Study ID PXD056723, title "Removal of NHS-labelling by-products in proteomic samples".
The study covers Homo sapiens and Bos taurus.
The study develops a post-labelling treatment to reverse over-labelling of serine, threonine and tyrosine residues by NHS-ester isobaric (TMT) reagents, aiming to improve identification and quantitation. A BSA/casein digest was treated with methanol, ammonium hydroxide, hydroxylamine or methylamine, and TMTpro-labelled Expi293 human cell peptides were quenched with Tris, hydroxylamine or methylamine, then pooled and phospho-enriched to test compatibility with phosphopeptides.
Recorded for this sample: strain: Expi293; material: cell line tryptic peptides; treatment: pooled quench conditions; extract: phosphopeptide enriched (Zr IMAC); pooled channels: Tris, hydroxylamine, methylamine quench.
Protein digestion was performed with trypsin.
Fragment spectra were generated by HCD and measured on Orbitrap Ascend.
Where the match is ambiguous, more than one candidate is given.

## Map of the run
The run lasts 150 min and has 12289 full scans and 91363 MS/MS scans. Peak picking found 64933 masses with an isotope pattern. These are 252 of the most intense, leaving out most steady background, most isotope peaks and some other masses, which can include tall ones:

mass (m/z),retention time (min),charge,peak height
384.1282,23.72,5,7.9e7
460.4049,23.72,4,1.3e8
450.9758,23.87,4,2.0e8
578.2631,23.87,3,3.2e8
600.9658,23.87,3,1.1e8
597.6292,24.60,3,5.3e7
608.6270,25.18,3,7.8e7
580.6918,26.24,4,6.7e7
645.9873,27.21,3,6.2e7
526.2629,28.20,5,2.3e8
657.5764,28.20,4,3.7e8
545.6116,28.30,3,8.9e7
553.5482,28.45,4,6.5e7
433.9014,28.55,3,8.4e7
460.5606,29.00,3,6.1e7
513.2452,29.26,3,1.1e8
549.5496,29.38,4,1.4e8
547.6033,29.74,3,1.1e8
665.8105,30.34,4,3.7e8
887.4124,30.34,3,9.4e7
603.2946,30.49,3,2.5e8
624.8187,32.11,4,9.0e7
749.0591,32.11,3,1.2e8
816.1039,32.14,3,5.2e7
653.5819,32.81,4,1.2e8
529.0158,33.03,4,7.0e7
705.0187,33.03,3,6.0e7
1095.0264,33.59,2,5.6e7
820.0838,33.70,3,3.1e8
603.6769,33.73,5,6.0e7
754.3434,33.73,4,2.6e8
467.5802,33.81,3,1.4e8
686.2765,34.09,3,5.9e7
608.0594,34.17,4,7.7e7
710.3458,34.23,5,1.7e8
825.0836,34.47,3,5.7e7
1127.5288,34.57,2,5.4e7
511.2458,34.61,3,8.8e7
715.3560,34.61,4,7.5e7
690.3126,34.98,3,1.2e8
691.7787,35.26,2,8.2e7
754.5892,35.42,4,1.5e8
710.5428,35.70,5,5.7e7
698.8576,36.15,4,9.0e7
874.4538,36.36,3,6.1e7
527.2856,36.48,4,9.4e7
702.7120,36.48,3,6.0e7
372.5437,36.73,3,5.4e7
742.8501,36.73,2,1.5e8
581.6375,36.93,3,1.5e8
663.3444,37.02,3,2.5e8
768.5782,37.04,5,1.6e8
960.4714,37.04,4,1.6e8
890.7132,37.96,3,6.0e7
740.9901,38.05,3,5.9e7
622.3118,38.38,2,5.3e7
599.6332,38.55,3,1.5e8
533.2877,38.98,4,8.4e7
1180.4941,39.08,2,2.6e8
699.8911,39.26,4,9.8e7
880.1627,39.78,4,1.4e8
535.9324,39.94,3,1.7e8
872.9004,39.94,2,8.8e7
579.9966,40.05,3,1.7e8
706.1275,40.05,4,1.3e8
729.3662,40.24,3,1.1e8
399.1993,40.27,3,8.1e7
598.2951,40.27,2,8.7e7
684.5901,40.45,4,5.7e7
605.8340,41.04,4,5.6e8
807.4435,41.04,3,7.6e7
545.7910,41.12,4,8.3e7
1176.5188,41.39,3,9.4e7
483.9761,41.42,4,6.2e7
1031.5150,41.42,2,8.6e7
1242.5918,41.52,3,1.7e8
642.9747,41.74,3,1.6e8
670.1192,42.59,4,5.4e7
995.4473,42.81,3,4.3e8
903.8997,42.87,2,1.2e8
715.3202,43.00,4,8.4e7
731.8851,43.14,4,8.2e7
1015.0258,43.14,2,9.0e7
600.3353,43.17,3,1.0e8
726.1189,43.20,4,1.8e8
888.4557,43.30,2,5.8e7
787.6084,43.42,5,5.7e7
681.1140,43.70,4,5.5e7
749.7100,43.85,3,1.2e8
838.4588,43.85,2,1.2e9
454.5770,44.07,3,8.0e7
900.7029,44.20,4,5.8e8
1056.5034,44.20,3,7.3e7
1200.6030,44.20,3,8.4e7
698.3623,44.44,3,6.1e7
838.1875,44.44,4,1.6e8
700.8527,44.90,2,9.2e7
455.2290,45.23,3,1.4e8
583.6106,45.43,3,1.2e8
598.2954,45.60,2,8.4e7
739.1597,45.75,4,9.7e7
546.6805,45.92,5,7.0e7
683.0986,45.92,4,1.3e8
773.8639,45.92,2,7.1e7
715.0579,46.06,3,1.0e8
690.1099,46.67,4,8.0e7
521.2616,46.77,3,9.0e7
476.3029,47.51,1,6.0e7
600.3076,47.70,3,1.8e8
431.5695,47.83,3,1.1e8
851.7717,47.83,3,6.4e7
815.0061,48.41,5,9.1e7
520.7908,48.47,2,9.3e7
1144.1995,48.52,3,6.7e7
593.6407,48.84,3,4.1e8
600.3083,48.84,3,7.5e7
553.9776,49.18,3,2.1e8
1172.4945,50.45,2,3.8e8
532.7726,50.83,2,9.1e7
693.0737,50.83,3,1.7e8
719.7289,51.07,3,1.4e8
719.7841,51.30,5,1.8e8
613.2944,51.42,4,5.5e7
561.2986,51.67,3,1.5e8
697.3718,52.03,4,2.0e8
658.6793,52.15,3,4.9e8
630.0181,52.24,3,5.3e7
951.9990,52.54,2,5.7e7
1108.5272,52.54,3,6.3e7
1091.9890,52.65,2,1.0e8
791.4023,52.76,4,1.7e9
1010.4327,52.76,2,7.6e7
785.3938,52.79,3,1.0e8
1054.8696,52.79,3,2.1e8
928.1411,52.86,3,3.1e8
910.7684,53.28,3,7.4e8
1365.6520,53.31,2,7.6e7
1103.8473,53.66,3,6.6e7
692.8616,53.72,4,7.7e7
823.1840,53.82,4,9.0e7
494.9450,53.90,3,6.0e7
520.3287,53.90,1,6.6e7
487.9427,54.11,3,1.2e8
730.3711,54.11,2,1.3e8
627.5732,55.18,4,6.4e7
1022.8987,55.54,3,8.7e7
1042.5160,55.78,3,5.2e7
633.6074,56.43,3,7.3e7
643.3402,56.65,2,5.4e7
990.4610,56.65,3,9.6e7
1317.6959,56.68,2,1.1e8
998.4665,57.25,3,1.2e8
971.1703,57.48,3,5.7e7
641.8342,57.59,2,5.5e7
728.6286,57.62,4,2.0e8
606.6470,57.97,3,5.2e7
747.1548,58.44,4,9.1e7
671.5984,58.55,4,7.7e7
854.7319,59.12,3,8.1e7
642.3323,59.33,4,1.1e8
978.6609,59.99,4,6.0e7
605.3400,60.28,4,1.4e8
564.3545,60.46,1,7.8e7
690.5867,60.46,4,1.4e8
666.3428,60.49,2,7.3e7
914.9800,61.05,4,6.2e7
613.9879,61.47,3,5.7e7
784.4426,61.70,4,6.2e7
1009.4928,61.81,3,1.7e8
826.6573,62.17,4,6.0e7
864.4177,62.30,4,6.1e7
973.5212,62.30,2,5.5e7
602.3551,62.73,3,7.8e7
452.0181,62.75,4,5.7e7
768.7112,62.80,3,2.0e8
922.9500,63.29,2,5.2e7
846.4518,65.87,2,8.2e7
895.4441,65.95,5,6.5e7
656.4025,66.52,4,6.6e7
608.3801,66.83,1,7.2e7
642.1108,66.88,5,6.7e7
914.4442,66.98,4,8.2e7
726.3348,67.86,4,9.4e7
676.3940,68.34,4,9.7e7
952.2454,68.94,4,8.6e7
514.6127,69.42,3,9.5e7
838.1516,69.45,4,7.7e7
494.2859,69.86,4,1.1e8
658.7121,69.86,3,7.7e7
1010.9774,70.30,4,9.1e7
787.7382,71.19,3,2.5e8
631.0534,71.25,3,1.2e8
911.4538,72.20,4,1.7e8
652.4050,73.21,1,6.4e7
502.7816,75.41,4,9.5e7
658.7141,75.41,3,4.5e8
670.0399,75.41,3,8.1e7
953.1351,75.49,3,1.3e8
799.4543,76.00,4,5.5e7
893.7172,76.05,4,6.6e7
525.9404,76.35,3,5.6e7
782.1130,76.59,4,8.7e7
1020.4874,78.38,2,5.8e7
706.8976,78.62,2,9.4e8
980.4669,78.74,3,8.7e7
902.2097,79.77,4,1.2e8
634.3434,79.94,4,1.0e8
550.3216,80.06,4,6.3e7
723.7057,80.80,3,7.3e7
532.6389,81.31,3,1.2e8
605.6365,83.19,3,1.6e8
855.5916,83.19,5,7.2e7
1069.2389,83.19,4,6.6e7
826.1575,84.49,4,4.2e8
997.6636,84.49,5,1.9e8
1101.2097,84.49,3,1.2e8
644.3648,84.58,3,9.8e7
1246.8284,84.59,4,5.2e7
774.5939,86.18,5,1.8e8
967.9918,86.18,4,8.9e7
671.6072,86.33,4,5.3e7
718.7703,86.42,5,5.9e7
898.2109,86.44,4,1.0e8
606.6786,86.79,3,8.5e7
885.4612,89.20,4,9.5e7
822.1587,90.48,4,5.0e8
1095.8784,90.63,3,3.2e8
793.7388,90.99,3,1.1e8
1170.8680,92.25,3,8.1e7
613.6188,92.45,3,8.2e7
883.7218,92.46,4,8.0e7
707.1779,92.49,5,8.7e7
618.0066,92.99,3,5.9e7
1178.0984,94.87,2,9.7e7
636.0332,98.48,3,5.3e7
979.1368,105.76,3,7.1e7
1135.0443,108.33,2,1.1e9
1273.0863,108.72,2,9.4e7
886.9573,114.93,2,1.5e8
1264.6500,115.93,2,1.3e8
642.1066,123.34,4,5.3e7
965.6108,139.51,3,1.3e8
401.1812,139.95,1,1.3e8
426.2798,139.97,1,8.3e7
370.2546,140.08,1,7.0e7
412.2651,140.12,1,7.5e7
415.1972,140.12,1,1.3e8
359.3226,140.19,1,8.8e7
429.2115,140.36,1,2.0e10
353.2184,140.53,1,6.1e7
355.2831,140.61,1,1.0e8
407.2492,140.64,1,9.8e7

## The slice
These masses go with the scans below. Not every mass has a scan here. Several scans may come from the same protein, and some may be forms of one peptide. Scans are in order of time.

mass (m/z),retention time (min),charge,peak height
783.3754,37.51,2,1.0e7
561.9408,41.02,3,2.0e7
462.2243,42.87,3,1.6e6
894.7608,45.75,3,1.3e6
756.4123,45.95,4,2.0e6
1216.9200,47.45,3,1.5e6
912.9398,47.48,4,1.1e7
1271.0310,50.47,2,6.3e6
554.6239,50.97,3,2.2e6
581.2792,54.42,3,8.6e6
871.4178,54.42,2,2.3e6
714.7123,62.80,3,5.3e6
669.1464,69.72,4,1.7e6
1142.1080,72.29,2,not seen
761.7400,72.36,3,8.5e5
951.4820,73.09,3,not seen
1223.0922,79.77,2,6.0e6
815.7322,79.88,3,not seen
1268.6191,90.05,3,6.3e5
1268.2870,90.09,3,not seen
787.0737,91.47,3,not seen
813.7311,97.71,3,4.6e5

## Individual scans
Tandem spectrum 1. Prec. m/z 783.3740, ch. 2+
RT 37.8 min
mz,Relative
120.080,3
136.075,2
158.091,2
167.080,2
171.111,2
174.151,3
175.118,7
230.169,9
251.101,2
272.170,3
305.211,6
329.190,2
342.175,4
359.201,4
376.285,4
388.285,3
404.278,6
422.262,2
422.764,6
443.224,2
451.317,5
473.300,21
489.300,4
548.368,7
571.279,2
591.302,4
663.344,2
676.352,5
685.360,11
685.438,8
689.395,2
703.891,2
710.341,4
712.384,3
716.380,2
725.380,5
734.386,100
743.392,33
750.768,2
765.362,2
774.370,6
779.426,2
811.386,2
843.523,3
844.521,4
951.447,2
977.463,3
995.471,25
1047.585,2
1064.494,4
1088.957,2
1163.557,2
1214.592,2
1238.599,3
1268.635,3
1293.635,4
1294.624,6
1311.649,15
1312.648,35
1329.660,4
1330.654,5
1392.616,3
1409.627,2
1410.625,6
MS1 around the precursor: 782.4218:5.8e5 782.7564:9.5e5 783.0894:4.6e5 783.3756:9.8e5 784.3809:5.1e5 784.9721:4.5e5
Likeliest peptide: [TMTpro]-VS[Phospho]PSTSYTPSR (confidence 99%)
Fragment annotation: Y immonium (136.075), y1-NH3+ (158.091), y1+ (175.118), int SY (251.101), cleaved tag (305.211), y3-NH3+ (342.175), y3+ (359.201), a1+ (376.285), b1+ (404.278), y4-NH3+ (443.224), b2-H3PO4+ (473.300), b2+ (571.279), y6+ (710.341), precursor-H3PO4++ (734.386), precursor-H2O++ (774.370), y7+ (811.386), y9-H2O+ (977.463), y9+ (995.471), y10-H3PO4+ (1064.494)

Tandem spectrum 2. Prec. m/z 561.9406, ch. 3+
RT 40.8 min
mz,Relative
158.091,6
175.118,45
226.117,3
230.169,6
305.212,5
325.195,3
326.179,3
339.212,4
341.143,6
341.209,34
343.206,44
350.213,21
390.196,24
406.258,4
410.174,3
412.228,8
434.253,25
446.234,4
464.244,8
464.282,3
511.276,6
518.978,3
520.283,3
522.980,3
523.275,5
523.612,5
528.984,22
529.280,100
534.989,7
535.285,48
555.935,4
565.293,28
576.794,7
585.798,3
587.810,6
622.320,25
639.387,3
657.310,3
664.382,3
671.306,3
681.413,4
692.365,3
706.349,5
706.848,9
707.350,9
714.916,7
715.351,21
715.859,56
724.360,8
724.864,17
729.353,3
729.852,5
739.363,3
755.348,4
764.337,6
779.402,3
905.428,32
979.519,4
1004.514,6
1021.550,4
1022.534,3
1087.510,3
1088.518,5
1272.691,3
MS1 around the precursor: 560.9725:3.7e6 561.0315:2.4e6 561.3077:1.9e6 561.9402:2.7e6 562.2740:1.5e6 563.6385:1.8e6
Likeliest peptide: [TMTpro]-EMPQDLRS[Phospho]PAR (confidence 99%)
Fragment annotation: y1-NH3+ (158.091), y1+ (175.118), int PQ (226.117), cleaved tag (305.212), y3-H2O+ (325.195), y3-NH3+ (326.179), int PQD (341.143), y6-H3PO4++ (341.209), y3+ (343.206), y6++ (390.196), a1+ (406.258), y4-H3PO4+ (412.228), b1+ (434.253), y9-H3PO4++ (511.276), precursor-H3PO4+++ (529.280), precursor-H2O+++ (555.935), b2+ (565.293), y10-H3PO4++ (576.794), b7++ (587.810), b8-H3PO4++ (622.320), b8++ (671.306), y6-H3PO4+ (681.413), b10++ (755.348), b5+ (905.428), y9-H3PO4+ (1021.550)

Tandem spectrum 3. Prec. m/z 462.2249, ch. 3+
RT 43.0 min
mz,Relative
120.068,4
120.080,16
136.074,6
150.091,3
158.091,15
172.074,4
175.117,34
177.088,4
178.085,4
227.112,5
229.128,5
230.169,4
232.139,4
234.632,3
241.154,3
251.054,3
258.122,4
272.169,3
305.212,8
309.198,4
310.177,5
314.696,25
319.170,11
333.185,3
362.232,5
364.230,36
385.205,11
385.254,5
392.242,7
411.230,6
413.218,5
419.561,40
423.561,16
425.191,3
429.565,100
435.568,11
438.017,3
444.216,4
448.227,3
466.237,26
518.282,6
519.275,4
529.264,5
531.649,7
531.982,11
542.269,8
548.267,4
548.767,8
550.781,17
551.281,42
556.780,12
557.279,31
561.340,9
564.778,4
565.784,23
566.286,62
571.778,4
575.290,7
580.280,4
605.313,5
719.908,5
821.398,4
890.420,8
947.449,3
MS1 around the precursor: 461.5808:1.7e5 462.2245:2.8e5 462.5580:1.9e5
Likeliest peptide: [TMTpro]-GSS[Phospho]FRFSGR (confidence 60%); or [TMTpro]-GS[Phospho]SFRFSGR (confidence 35%)
Fragment annotation (best match): F immonium (120.080), y1-NH3+ (158.091), y1+ (175.117), y2+ (232.139), cleaved tag (305.212), y3+ (319.170), b1+ (362.232), y6++ (385.205), b5-H3PO4++ (411.230), precursor-H3PO4+++ (429.565), y4-H2O+ (448.227), y4+ (466.237), b3-H3PO4+ (518.282), y5-NH3+ (605.313)

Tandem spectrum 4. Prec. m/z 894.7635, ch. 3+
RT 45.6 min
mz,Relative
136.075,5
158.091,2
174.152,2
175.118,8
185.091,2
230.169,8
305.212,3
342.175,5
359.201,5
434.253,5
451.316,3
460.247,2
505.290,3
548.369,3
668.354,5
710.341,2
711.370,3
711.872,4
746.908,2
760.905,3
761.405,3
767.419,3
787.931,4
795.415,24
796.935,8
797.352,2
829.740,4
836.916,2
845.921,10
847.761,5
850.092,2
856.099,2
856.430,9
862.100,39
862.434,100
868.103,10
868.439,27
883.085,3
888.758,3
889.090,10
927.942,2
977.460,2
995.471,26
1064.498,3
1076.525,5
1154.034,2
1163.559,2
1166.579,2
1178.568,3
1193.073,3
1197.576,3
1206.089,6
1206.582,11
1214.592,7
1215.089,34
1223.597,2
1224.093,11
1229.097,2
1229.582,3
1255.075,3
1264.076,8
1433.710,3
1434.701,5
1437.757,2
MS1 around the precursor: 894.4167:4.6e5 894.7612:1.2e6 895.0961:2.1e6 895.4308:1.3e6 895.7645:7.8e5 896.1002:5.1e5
Compared with scan 1, this peptide measures about 1116.54 Da heavier. Recurring here: that scan's y1+, y3+, y6+ and y9+.
Likeliest peptide: [TMTpro]-EAYVNANQARVS[Phospho]PSTSYTPSR (confidence 99%)
Fragment annotation: Y immonium (136.075), y1-NH3+ (158.091), y1+ (175.118), cleaved tag (305.212), y3-NH3+ (342.175), y3+ (359.201), b1+ (434.253), y4+ (460.247), b2+ (505.290), b3+ (668.354), y6+ (710.341), b10++ (711.370), b10++ iso1 (711.872), b11++ (760.905), b11++ iso1 (761.405), b4+ (767.419), b12-H3PO4++ (795.415), precursor-H3PO4+++ (862.100), precursor-H3PO4+++ iso1 (862.434), precursor-H2O+++ (888.758), precursor-NH3+++ (889.090), y9-H2O+ (977.460), y9+ (995.471), y10-H3PO4+ (1064.498), b18-NH3++ (1154.034), y11-H3PO4+ (1163.559)

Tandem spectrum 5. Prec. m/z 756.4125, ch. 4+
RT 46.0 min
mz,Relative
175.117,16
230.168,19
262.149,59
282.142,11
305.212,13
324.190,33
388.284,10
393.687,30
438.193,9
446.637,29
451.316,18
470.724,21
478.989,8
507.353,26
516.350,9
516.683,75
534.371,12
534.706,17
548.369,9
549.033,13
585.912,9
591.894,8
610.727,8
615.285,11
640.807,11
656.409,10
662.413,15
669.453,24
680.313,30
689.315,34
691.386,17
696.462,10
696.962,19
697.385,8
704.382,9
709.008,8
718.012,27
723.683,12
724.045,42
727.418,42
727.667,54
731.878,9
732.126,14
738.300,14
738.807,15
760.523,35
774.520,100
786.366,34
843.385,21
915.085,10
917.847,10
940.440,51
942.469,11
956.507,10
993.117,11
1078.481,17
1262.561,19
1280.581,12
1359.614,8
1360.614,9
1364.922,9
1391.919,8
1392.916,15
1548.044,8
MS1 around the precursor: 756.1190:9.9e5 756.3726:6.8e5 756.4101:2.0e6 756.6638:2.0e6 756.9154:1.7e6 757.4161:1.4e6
Likeliest peptide: [TMTpro]-K[TMTpro]K[TMTpro]PAPLPPSSS[Phospho]PGPPSQDSR (confidence 80%); or [TMTpro]-K[TMTpro]K[TMTpro]PAPLPPSS[Phospho]SPGPPSQDSR (confidence 15%)
Fragment annotation (best match): y1+ (175.117), y2+ (262.149), int PPS (282.142), cleaved tag (305.212), y7++ (393.687), b4+++ (446.637), y9++ (470.724), b5+++ (478.989), b6+++ (516.683), b7+++ (549.033), b4++ (669.453), y6+ (689.315), b12+++ (727.418), y14++ (738.300), y14++ iso1 (738.807), b6++ (774.520), y7+ (786.366), y8+ (843.385), b9++ (915.085), y9+ (940.440), b11-H3PO4++ (993.117), y13-H3PO4+ (1280.581), b6+ (1548.044)

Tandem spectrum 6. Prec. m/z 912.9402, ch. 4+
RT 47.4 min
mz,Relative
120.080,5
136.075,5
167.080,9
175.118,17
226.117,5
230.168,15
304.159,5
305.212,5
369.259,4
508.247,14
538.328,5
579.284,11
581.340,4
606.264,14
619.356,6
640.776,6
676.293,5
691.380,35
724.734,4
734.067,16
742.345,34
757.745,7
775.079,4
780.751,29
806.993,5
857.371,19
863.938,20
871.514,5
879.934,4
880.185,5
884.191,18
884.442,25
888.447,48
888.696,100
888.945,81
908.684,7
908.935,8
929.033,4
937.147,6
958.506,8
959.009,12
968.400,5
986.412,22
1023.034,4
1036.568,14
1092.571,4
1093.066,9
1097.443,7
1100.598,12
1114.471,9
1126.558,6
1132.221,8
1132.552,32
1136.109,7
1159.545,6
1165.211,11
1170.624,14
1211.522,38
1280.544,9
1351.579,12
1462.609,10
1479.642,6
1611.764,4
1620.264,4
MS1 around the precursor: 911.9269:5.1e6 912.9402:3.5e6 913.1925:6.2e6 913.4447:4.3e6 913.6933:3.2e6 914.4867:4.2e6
Likeliest peptide: [TMTpro]-K[TMTpro]NEK[TMTpro]AEENTDQAS[Phospho]PQEDYAGFER (confidence 99%)
Fragment annotation: F immonium (120.080), Y immonium (136.075), y1+ (175.118), y3++ (226.117), y2+ (304.159), cleaved tag (305.212), b1++ (369.259), y4+ (508.247), b6+++ (538.328), y5+ (579.284), b7+++ (581.340), y10++ (606.264), b8+++ (619.356), y11-H3PO4++ (640.776), y12-H3PO4++ (676.293), b10+++ (691.380), b11+++ (734.067), y6+ (742.345), b12+++ (757.745), b6++ (806.993), y7+ (857.371), b7++ (871.514), b15+++ (888.447), precursor-NH3++++ (908.684), precursor-NH3++++ iso1 (908.935), y8-H2O+ (968.400), y8+ (986.412), b10++ (1036.568), y9-NH3+ (1097.443), b11++ (1100.598), y9+ (1114.471), b12++ (1136.109), b13-H3PO4++ (1170.624), y10+ (1211.522), y11-H3PO4+ (1280.544), y12-H3PO4+ (1351.579), y13-H3PO4+ (1479.642)

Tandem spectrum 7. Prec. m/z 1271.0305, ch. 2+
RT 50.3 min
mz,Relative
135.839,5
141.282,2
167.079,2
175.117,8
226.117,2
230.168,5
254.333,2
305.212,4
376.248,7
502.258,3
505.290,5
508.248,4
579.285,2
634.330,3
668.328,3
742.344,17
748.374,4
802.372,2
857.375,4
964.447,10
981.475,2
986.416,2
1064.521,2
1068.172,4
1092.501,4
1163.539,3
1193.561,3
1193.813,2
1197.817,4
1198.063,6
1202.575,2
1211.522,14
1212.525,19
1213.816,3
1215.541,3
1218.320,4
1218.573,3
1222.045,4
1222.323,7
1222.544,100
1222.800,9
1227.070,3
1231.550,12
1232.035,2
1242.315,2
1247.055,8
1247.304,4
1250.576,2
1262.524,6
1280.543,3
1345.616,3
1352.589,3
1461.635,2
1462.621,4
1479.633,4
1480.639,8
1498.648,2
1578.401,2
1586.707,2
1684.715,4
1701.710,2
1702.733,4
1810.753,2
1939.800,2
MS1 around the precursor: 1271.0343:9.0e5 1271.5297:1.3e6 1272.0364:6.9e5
Relative to scan 6, this peptide measures about 1107.69 Da lighter. The peaks in common include that scan's y1+, y4+, y5+, y6+, y7+, y8+ and y10+.
Likeliest peptide: [TMTpro]-AEENTDQAS[Phospho]PQEDYAGFER (confidence 99%)
Fragment annotation: y1+ (175.117), cleaved tag (305.212), b1+ (376.248), b2+ (505.290), y4+ (508.248), y5+ (579.285), b3+ (634.330), y6+ (742.344), b4+ (748.374), y7+ (857.375), b6+ (964.447), y8+ (986.416), b7+ (1092.501), b8+ (1163.539), y10+ (1211.522), y10+ iso1 (1212.525), precursor-H3PO4++ (1222.045), precursor-NH3++ (1262.524), y11-H3PO4+ (1280.543), y13-H3PO4+ (1479.633), b12-H3PO4+ (1586.707)

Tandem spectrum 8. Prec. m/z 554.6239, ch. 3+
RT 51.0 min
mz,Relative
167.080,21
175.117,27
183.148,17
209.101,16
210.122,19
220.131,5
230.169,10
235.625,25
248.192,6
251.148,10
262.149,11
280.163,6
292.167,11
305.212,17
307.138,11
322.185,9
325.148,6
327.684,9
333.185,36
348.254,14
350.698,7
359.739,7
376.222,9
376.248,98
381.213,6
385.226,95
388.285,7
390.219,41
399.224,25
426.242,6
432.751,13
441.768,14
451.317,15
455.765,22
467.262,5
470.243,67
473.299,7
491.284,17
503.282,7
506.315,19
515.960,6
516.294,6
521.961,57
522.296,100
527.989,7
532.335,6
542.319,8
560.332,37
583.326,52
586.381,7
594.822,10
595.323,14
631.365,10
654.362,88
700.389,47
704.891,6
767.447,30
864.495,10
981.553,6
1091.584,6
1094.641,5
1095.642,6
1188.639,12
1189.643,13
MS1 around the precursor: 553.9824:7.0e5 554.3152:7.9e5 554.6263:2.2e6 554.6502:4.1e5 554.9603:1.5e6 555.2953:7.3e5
Likeliest peptide: [TMTpro]-APSAS[Phospho]PLALHASR (confidence 99%)
Fragment annotation: y1+ (175.117), int HA (209.101), y4++ (235.625), int LH (251.148), y2+ (262.149), y5++ (292.167), cleaved tag (305.212), int ALH (322.185), y6++ (327.684), y3+ (333.185), a1+ (348.254), b1+ (376.248), y8++ (432.751), y9-H3PO4++ (467.262), y4+ (470.243), b2+ (473.299), precursor-H3PO4+++ (521.961), precursor-H3PO4+++ iso1 (522.296), a3+ (532.335), b3-H2O+ (542.319), b3+ (560.332), y5+ (583.326), y12-H3PO4++ (594.822), y12-H3PO4++ iso1 (595.323), b4+ (631.365), y6+ (654.362), b5-H3PO4+ (700.389), y7+ (767.447), y8+ (864.495), b8-H3PO4+ (981.553), y11-H3PO4+ (1091.584), b9-H3PO4+ (1094.641), b9-H3PO4+ iso1 (1095.642), y12-H3PO4+ (1188.639), y12-H3PO4+ iso1 (1189.643)

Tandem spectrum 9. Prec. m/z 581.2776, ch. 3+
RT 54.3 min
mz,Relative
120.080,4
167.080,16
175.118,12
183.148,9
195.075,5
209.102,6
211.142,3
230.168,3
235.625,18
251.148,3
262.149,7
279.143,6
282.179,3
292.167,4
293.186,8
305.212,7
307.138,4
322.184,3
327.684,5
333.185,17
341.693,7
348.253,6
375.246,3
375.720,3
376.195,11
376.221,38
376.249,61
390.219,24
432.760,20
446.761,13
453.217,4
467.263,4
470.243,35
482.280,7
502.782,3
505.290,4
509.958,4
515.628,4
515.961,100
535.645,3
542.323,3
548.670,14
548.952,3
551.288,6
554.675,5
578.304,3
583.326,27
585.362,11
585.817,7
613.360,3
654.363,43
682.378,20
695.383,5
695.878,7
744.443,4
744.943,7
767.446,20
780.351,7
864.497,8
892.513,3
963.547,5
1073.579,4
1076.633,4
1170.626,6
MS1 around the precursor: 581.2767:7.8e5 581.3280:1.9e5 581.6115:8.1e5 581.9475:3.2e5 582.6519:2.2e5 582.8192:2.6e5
Compared with scan 8, the neutral mass is about 79.96 Da heavier. Shared peaks include that scan's y4+, y4++, y5+, y5++, y6+, y6++, y7+ and y8+.
Likeliest peptide: [TMTpro]-APS[Phospho]AS[Phospho]PLALHASR (confidence 99%)
Fragment annotation: y1+ (175.118), int PL-CO (183.148), int HA (209.102), int PL (211.142), y4++ (235.625), int LH (251.148), y2+ (262.149), int PLA (282.179), y5++ (292.167), cleaved tag (305.212), int ALH (322.184), y6++ (327.684), y3+ (333.185), a1+ (348.253), b1+ (376.249), y4-NH3+ (453.217), y9-H3PO4++ (467.263), y4+ (470.243), y10-H3PO4++ (502.782), b3-H3PO4+ (542.323), y5+ (583.326), b4-H3PO4+ (613.360), y6+ (654.363), y7+ (767.446), b5-H3PO4+ (780.351), y8+ (864.497)

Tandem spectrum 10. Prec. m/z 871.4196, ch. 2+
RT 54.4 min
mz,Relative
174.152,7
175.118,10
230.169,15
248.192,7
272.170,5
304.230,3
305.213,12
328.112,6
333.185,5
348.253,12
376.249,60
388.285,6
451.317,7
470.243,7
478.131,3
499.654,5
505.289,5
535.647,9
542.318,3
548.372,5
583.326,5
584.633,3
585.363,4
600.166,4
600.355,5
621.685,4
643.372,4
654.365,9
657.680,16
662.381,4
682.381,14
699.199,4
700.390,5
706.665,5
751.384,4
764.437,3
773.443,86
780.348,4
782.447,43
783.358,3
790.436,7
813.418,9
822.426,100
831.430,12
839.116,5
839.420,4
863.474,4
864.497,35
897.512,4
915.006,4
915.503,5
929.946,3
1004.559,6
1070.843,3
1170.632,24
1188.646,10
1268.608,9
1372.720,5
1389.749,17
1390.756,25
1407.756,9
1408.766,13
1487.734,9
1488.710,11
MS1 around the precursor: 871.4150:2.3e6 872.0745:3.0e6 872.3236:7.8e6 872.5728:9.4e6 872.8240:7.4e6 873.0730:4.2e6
Same neutral mass as scan 9, in a different charge state and at about the same time. Shared peaks include that scan's b1+, y1+, y3+, y4+, y5+, y6+ and y8+.
Likeliest peptide: [TMTpro]-APS[Phospho]AS[Phospho]PLALHASR (confidence 99%)
Fragment annotation: y1+ (175.118), cleaved tag (305.213), y3+ (333.185), a1+ (348.253), b1+ (376.249), y4+ (470.243), b3-H3PO4+ (542.318), y5+ (583.326), y6+ (654.365), b5-H3PO4+ (780.348), precursor-H3PO4++ (822.426), y8+ (864.497), y10-H3PO4+ (1004.559), y12-H3PO4+ (1268.608)

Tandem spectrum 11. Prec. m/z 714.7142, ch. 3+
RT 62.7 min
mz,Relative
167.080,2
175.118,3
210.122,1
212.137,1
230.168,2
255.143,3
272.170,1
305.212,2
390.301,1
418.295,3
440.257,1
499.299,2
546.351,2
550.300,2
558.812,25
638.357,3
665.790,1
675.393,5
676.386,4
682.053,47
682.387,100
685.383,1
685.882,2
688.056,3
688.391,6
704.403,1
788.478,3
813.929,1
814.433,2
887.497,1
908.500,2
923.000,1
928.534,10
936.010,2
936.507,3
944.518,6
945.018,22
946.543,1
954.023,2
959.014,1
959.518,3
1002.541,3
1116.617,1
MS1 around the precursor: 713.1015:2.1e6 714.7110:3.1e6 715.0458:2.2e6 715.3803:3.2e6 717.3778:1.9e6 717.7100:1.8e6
Likeliest peptide: [TMTpro]-LQELAS[Phospho]PPAGRPTPAPR (confidence 99%)
Fragment annotation: y1+ (175.118), y2-NH3+ (255.143), y2+ (272.170), cleaved tag (305.212), a1+ (390.301), b1+ (418.295), y4+ (440.257), b2+ (546.351), y11-NH3++ (550.300), y11++ (558.812), y6+ (638.357), b3+ (675.393), precursor-H3PO4+++ (682.053), precursor-H3PO4+++ iso1 (682.387), y14-H3PO4++ (685.383), y14-H3PO4++ iso1 (685.882), b4+ (788.478), y16-H3PO4++ (813.929), y16-H3PO4++ iso1 (814.433), b6-H3PO4+ (928.534), y10-NH3+ (1002.541), y11+ (1116.617)

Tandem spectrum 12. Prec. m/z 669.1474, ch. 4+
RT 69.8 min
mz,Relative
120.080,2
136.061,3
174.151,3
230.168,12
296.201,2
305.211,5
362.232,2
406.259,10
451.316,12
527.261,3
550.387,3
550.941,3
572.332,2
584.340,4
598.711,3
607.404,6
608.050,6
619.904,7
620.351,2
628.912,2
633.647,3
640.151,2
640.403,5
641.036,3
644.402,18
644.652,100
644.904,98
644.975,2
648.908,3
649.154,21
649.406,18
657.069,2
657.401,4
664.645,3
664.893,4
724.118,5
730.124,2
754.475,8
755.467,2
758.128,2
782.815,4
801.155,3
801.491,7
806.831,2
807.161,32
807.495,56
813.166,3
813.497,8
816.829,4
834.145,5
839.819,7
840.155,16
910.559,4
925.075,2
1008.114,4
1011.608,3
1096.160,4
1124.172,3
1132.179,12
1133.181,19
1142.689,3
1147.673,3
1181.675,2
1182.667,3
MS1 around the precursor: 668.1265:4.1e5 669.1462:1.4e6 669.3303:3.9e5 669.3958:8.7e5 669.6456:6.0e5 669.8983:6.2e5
Likeliest peptide: [TMTpro]-TPS[Phospho]K[TMTpro]K[TMTpro]QTGVFGVK[TMTpro] (confidence 95%)
Fragment annotation: F immonium (120.080), cleaved tag (305.211), b1+ (406.259), y1+ (451.316), y2+ (550.387), b3-H3PO4+ (572.332), y3+ (607.404), precursor-H3PO4++++ (644.652), precursor-H3PO4++++ iso1 (644.904), precursor-H2O++++ (664.645), precursor-NH3++++ (664.893), y4+ (754.475), y6+ (910.559), y7+ (1011.608)

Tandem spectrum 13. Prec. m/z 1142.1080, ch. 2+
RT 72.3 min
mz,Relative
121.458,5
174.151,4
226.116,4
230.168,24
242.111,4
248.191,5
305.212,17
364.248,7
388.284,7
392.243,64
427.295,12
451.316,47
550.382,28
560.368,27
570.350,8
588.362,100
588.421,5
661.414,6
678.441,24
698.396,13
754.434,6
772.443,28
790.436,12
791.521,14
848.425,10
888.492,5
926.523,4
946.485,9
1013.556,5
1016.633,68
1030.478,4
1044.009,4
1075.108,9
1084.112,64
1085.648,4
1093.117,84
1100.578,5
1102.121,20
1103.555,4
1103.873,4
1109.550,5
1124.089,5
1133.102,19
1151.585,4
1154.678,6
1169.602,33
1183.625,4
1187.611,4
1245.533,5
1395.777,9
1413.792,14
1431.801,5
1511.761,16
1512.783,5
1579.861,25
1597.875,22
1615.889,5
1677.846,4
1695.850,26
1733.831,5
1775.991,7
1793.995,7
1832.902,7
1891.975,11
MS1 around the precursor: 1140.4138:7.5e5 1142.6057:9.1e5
Likeliest peptide: [TMTpro]-SPVPSPGSSS[Phospho]PQLQVK[TMTpro] (confidence 99%)
Fragment annotation: int PQ (226.116), int SPG (242.111), cleaved tag (305.212), a1+ (364.248), b1+ (392.243), y1+ (451.316), y2+ (550.382), a3+ (560.368), b3-H2O+ (570.350), b3+ (588.362), y3-NH3+ (661.414), y3+ (678.441), b5-H2O+ (754.434), b5+ (772.443), y4+ (791.521), y13++ (848.425), b7+ (926.523), y15++ (946.485), b8+ (1013.556), y6+ (1016.633), y7-H3PO4+ (1085.648), precursor-H3PO4++ (1093.117), b9+ (1100.578), precursor-H2O++ (1133.102), b10-H3PO4+ (1169.602), y7+ (1183.625), y11-H3PO4+ (1413.792), y11+ (1511.761), y13-H3PO4+ (1597.875), y13-H2O+ (1677.846), y13+ (1695.850), b14+ (1733.831), y15-H3PO4+ (1793.995), b15+ (1832.902), y15+ (1891.975)

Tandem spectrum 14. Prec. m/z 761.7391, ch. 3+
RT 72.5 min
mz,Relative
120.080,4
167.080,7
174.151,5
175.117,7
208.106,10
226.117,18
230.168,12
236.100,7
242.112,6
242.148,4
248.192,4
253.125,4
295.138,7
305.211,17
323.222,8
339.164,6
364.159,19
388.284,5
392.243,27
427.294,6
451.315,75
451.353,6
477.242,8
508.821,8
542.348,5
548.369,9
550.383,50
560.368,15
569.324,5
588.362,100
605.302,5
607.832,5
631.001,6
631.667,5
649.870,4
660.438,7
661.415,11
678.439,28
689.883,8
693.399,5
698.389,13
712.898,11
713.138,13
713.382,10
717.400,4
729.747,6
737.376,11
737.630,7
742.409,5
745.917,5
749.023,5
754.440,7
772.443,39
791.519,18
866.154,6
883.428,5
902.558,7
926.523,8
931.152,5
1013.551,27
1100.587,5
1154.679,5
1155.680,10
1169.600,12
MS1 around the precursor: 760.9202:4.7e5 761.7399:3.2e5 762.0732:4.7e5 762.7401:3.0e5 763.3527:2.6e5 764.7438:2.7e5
Same neutral mass as scan 13, at another charge and at about the same time. Shared peaks include scan 13's b5+, b7+, b8+, b9+, y1+, y2+, y3+ and y4+.
Likeliest peptide: [TMTpro]-SPVPSPGSSS[Phospho]PQLQVK[TMTpro] (confidence 90%); or [TMTpro]-SPVPSPGSS[Phospho]SPQLQVK[TMTpro] (confidence 10%)
Fragment annotation (best match): int PQ (226.117), int SPG (242.112), int QL (242.148), cleaved tag (305.211), int PSPG (339.164), b1+ (392.243), y1+ (451.315), y6++ (508.821), y2+ (550.383), a3+ (560.368), b3+ (588.362), y3-NH3+ (661.415), y3+ (678.439), b5-H2O+ (754.440), b5+ (772.443), y4+ (791.519), y5-NH3+ (902.558), b7+ (926.523), b8+ (1013.551), b9+ (1100.587), b10-H3PO4+ (1169.600)

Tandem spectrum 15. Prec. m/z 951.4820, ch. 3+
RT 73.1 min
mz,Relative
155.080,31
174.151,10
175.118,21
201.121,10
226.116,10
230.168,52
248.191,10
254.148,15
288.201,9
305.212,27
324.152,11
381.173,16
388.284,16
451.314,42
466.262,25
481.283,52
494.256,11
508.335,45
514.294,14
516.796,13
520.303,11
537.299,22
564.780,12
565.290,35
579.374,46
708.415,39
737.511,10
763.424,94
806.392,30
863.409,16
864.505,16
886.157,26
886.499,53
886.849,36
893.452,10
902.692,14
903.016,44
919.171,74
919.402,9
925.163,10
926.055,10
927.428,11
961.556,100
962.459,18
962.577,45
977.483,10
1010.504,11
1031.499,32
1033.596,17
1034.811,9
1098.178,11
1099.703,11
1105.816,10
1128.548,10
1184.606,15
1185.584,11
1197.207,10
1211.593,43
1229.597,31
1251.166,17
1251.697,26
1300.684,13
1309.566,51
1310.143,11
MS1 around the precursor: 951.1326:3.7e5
Likeliest peptide: [TMTpro]-SQGGGDGVS[Phospho]PTPPEGLAPGVEAGK[TMTpro] (confidence 99%)
Fragment annotation: int APG (226.116), int PGV (254.148), cleaved tag (305.212), int PPE (324.152), int PPEG (381.173), y1+ (451.314), y7++ (481.283), int PPEGL (494.256), y2+ (508.335), y8++ (516.796), b2+ (520.303), int PPEGLA (565.290), y3+ (579.374), y4+ (708.415), y13++ (763.424), b6+ (806.392), b7+ (863.409), y6+ (864.505), y7+ (961.556), b9-H3PO4+ (1031.499), b10-H3PO4+ (1128.548), b11-H3PO4+ (1229.597), b11-H2O+ (1309.566)

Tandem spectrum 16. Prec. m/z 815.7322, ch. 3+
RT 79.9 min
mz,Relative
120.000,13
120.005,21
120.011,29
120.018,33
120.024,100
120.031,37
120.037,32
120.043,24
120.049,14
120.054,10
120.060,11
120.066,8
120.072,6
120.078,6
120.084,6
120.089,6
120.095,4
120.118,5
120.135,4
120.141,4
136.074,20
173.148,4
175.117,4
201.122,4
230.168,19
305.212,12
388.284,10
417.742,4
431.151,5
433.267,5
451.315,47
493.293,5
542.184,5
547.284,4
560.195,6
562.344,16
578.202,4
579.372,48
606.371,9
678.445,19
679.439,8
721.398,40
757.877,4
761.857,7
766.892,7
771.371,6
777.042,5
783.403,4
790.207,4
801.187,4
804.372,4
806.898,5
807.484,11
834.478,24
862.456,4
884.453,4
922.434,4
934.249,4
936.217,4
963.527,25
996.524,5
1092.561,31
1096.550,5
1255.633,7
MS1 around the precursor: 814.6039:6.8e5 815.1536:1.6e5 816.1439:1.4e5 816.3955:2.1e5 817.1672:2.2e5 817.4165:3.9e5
Likeliest peptide: [TMTpro]-TSLDIEEYS[Phospho]DTEVQK[TMTpro] (confidence 60%); or [TMTpro]-TSLDIEEYSDT[Phospho]EVQK[TMTpro] (confidence 30%); or [TMTpro]-TSLDIEEY[Phospho]SDTEVQK[TMTpro] (confidence 5%)
Fragment annotation (best match): Y immonium (136.074), cleaved tag (305.212), y1+ (451.315), b2+ (493.293), y2-NH3+ (562.344), y2+ (579.372), b3+ (606.371), y3+ (678.445), b4+ (721.398), y4+ (807.484), b5+ (834.478), b6+ (963.527), b7+ (1092.561), b8+ (1255.633)

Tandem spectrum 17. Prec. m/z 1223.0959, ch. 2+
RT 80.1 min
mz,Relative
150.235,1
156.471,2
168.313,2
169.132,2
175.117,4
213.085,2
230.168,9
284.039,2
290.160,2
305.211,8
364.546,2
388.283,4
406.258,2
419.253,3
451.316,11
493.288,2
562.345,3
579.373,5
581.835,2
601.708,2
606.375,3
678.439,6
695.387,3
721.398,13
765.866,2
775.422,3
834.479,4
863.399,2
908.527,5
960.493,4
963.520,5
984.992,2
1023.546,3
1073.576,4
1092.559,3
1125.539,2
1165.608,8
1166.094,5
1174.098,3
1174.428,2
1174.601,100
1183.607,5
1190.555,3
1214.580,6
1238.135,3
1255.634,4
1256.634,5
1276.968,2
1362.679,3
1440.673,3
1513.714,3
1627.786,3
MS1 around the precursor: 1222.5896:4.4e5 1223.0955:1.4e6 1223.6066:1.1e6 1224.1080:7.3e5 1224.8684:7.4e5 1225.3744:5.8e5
Likeliest peptide: [TMTpro]-TSLDIEEYS[Phospho]DTEVQK[TMTpro] (confidence 99%)
Fragment annotation: cleaved tag (305.211), b1+ (406.258), y1+ (451.316), b2+ (493.288), y2-NH3+ (562.345), y2+ (579.373), b3+ (606.375), y3+ (678.439), b4+ (721.398), b5+ (834.479), y5+ (908.527), b6+ (963.520), y6+ (1023.546), b7+ (1092.559), precursor-H3PO4++ (1174.098), y7+ (1190.555), precursor-NH3++ (1214.580), b8+ (1255.634), b8+ iso1 (1256.634), y10-H3PO4+ (1513.714)

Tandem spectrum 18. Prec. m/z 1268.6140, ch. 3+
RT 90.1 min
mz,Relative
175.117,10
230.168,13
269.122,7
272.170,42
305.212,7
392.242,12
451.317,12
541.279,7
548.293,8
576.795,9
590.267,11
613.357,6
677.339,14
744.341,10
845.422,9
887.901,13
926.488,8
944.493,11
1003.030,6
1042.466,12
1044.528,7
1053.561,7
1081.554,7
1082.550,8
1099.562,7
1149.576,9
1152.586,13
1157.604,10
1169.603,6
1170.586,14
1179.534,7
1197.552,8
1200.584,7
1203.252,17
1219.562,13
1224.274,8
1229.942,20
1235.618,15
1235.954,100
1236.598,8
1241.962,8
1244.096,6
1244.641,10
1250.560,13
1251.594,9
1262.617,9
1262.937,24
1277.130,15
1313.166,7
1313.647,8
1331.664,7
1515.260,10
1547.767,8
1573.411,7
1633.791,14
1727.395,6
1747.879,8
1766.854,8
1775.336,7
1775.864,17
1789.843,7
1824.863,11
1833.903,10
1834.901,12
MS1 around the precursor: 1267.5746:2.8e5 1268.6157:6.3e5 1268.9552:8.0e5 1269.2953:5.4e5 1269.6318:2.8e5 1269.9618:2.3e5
Likeliest peptide: [TMTpro]-SSS[Phospho]EPAVHAPGTPGNPVSLSTNSSLASSGELVEPR selected as M+1 (confidence 70%); or [TMTpro]-SS[Phospho]SEPAVHAPGTPGNPVSLSTNSSLASSGELVEPR selected as M+1 (confidence 25%)
Fragment annotation (best match): y1+ (175.117), int PGN (269.122), y2+ (272.170), cleaved tag (305.212), b1+ (392.242), b8-H3PO4++ (541.279), b3-H3PO4+ (548.293), b9-H3PO4++ (576.795), b8++ (590.267), y5+ (613.357), b4-H3PO4+ (677.339), b12-H2O++ (744.341), b6-H3PO4+ (845.422), b7-H3PO4+ (944.493), b7+ (1042.466), y10+ (1044.528), b8-H3PO4+ (1081.554), b8-H3PO4+ iso1 (1082.550), y23++ (1149.576), b9-H3PO4+ (1152.586), y11+ (1157.604), b8+ (1179.534), precursor-H3PO4+++ (1235.618), precursor-H3PO4+++ iso1 (1235.954), b22++ (1236.598), y12+ (1244.641), b9+ (1250.560), precursor-NH3+++ (1262.617), y26++ (1277.130), y13-H2O+ (1313.647), y13+ (1331.664), y16+ (1633.791), y18+ (1833.903), y18+ iso1 (1834.901)

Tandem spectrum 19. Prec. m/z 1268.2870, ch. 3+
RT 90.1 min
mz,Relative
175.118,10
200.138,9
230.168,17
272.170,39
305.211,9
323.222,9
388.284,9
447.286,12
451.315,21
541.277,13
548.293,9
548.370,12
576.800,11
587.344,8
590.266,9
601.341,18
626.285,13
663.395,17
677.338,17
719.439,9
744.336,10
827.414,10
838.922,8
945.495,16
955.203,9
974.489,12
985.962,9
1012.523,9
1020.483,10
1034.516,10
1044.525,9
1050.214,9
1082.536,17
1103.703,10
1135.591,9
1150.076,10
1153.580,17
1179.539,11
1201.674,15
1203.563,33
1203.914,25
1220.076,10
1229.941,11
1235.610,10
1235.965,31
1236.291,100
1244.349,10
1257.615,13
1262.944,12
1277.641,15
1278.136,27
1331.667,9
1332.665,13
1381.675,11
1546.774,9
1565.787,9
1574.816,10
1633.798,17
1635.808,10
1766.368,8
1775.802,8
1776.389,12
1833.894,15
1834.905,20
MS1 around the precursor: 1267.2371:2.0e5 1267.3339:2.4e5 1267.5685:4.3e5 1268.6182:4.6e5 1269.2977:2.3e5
Likeliest peptide: [TMTpro]-S[Phospho]SSEPAVHAPGTPGNPVSLSTNSSLASSGELVEPR (confidence 45%); or [TMTpro]-SSS[Phospho]EPAVHAPGTPGNPVSLSTNSSLASSGELVEPR (confidence 30%); or [TMTpro]-SS[Phospho]SEPAVHAPGTPGNPVSLSTNSSLASSGELVEPR (confidence 15%)
Fragment annotation (best match): y1+ (175.118), y2+ (272.170), cleaved tag (305.211), b8-H3PO4++ (541.277), b3-H3PO4+ (548.293), b9-H3PO4++ (576.800), b8++ (590.266), b4-H3PO4+ (677.338), b12-H2O++ (744.336), b18-NH3++ (1020.483), y10+ (1044.525), b8+ (1179.539), y25-NH3++ (1220.076), precursor-H3PO4+++ (1235.610), y13+ (1331.667), y13+ iso1 (1332.665), y15+ (1546.774), y16+ (1633.798), b33++ (1766.368), y18+ (1833.894), y18+ iso1 (1834.905)

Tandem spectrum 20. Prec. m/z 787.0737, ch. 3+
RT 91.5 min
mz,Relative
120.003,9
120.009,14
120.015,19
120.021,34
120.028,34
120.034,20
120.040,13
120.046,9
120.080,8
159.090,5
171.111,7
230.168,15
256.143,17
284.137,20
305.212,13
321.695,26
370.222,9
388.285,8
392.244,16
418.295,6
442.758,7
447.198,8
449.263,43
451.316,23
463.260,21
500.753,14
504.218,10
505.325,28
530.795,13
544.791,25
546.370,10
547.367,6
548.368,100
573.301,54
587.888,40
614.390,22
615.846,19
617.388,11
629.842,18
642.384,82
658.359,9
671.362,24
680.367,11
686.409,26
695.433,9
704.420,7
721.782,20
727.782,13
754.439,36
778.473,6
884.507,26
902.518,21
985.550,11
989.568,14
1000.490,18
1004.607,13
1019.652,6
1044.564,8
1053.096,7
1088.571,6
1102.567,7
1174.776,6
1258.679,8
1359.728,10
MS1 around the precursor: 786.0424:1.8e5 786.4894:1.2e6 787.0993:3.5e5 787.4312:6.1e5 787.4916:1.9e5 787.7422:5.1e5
Likeliest peptide: [TMTpro]-SLHPWYGITPTSS[Phospho]PK[TMTpro] (confidence 90%); or [TMTpro]-SLHPWYGITPTS[Phospho]SPK[TMTpro] (confidence 10%)
Fragment annotation (best match): W immonium (159.090), int GI (171.111), int PW-CO (256.143), int PW (284.137), cleaved tag (305.212), b3++ (321.695), b4++ (370.222), b1+ (392.244), int PWY (447.198), y1+ (451.316), b5++ (463.260), y6++ (500.753), int PWYG (504.218), b2+ (505.325), b6++ (544.791), y2+ (548.368), b7++ (573.301), a3+ (614.390), y3-H3PO4+ (617.388), b8++ (629.842), b3+ (642.384), b9-H2O++ (671.362), b9++ (680.367), y4-H3PO4+ (704.420), y6-H3PO4+ (902.518), y6+ (1000.490), b6+ (1088.571), b8+ (1258.679), b9+ (1359.728)

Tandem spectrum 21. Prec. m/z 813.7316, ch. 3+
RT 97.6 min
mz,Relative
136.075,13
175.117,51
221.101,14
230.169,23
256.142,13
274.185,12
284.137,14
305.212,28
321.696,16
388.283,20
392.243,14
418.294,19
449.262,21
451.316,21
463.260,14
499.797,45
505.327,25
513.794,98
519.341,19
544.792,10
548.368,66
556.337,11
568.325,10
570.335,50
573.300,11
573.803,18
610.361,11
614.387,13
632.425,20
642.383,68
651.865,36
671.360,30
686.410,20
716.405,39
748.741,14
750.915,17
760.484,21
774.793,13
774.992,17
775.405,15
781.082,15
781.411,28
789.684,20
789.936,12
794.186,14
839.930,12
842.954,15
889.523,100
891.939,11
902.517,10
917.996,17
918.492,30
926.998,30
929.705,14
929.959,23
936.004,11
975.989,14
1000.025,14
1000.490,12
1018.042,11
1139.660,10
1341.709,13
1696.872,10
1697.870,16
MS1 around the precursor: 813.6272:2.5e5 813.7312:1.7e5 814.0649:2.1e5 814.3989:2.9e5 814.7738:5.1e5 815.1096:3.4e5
Relative to scan 20, the neutral mass is about 79.97 Da heavier. Recurring here: scan 20's b3+, b3++, b5++, b6++, b7++, y1+, y2+ and y6+.
Likeliest peptide: [TMTpro]-SLHPWYGIT[Phospho]PTSS[Phospho]PK[TMTpro] (confidence 75%); or [TMTpro]-SLHPWYGIT[Phospho]PTS[Phospho]SPK[TMTpro] (confidence 20%)
Fragment annotation (best match): Y immonium (136.075), cleaved tag (305.212), b3++ (321.696), b1+ (392.243), y1+ (451.316), b5++ (463.260), b2+ (505.327), b6++ (544.792), y2+ (548.368), b7++ (573.300), a3+ (614.387), b3+ (642.383), b9-H3PO4++ (671.360), y6-H3PO4+ (902.517), y6+ (1000.490), b9-H3PO4+ (1341.709)

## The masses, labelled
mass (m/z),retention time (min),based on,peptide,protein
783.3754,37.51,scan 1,[TMTpro]-VS[Phospho]PSTSYTPSR,MCMBP
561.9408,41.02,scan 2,[TMTpro]-EMPQDLRS[Phospho]PAR,SGTA
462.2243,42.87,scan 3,[TMTpro]-GSS[Phospho]FRFSGR (site uncertain),FARP1
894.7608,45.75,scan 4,[TMTpro]-EAYVNANQARVS[Phospho]PSTSYTPSR,MCMBP
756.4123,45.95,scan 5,[TMTpro]-K[TMTpro]K[TMTpro]PAPLPPSSS[Phospho]PGPPSQDSR (site uncertain),MICALL1
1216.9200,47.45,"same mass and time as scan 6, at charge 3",[TMTpro]-K[TMTpro]NEK[TMTpro]AEENTDQAS[Phospho]PQEDYAGFER,MDN1
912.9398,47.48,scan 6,[TMTpro]-K[TMTpro]NEK[TMTpro]AEENTDQAS[Phospho]PQEDYAGFER,MDN1
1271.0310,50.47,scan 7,[TMTpro]-AEENTDQAS[Phospho]PQEDYAGFER,MDN1
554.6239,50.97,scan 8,[TMTpro]-APSAS[Phospho]PLALHASR,MICALL1
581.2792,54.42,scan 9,[TMTpro]-APS[Phospho]AS[Phospho]PLALHASR,MICALL1
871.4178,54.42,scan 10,[TMTpro]-APS[Phospho]AS[Phospho]PLALHASR,MICALL1
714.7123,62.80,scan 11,[TMTpro]-LQELAS[Phospho]PPAGRPTPAPR,MICALL1
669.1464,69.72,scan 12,[TMTpro]-TPS[Phospho]K[TMTpro]K[TMTpro]QTGVFGVK[TMTpro],ABR
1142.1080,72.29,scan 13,[TMTpro]-SPVPSPGSSS[Phospho]PQLQVK[TMTpro],MICALL1
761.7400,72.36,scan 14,[TMTpro]-SPVPSPGSSS[Phospho]PQLQVK[TMTpro] (site uncertain),MICALL1
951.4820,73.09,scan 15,[TMTpro]-SQGGGDGVS[Phospho]PTPPEGLAPGVEAGK[TMTpro],ABR
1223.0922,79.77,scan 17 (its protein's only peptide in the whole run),[TMTpro]-TSLDIEEYS[Phospho]DTEVQK[TMTpro],TPMT (rests on one peptide)
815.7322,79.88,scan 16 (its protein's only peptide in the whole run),[TMTpro]-TSLDIEEYS[Phospho]DTEVQK[TMTpro] (site uncertain),TPMT (rests on one peptide)
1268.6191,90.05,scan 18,[TMTpro]-SSS[Phospho]EPAVHAPGTPGNPVSLSTNSSLASSGELVEPR selected as M+1 (site uncertain),MICALL1
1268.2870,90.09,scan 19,[TMTpro]-S[Phospho]SSEPAVHAPGTPGNPVSLSTNSSLASSGELVEPR (site uncertain),MICALL1
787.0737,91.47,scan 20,[TMTpro]-SLHPWYGITPTSS[Phospho]PK[TMTpro] (site uncertain),MICALL1
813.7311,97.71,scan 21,[TMTpro]-SLHPWYGIT[Phospho]PTSS[Phospho]PK[TMTpro] (site uncertain),MICALL1

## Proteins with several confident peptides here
- Scans 1 and 4: 2 peptides of Mini-chromosome maintenance complex-binding protein (MCMBP, Q9BTE3). These scans cover residues 143-163 of its 642 residues.
- Scans 5, 8, 9, 10, 11, 13, 14, 18, 19, 20 and 21: 6 peptides of MICAL-like protein 1 (MICALL1, Q8N3F8). These scans cover residues 290-306, 381-400, 459-473, 482-494, 536-570 and 612-627 of its 863 residues.
- Scans 6 and 7: 2 peptides of Midasin (MDN1, Q9NU22). These scans cover residues 4526-4548 of its 5596 residues.
- Scans 12 and 15: 2 peptides of Active breakpoint cluster region-related protein (ABR, Q12979). These scans cover residues 64-87 and 636-648 of its 859 residues.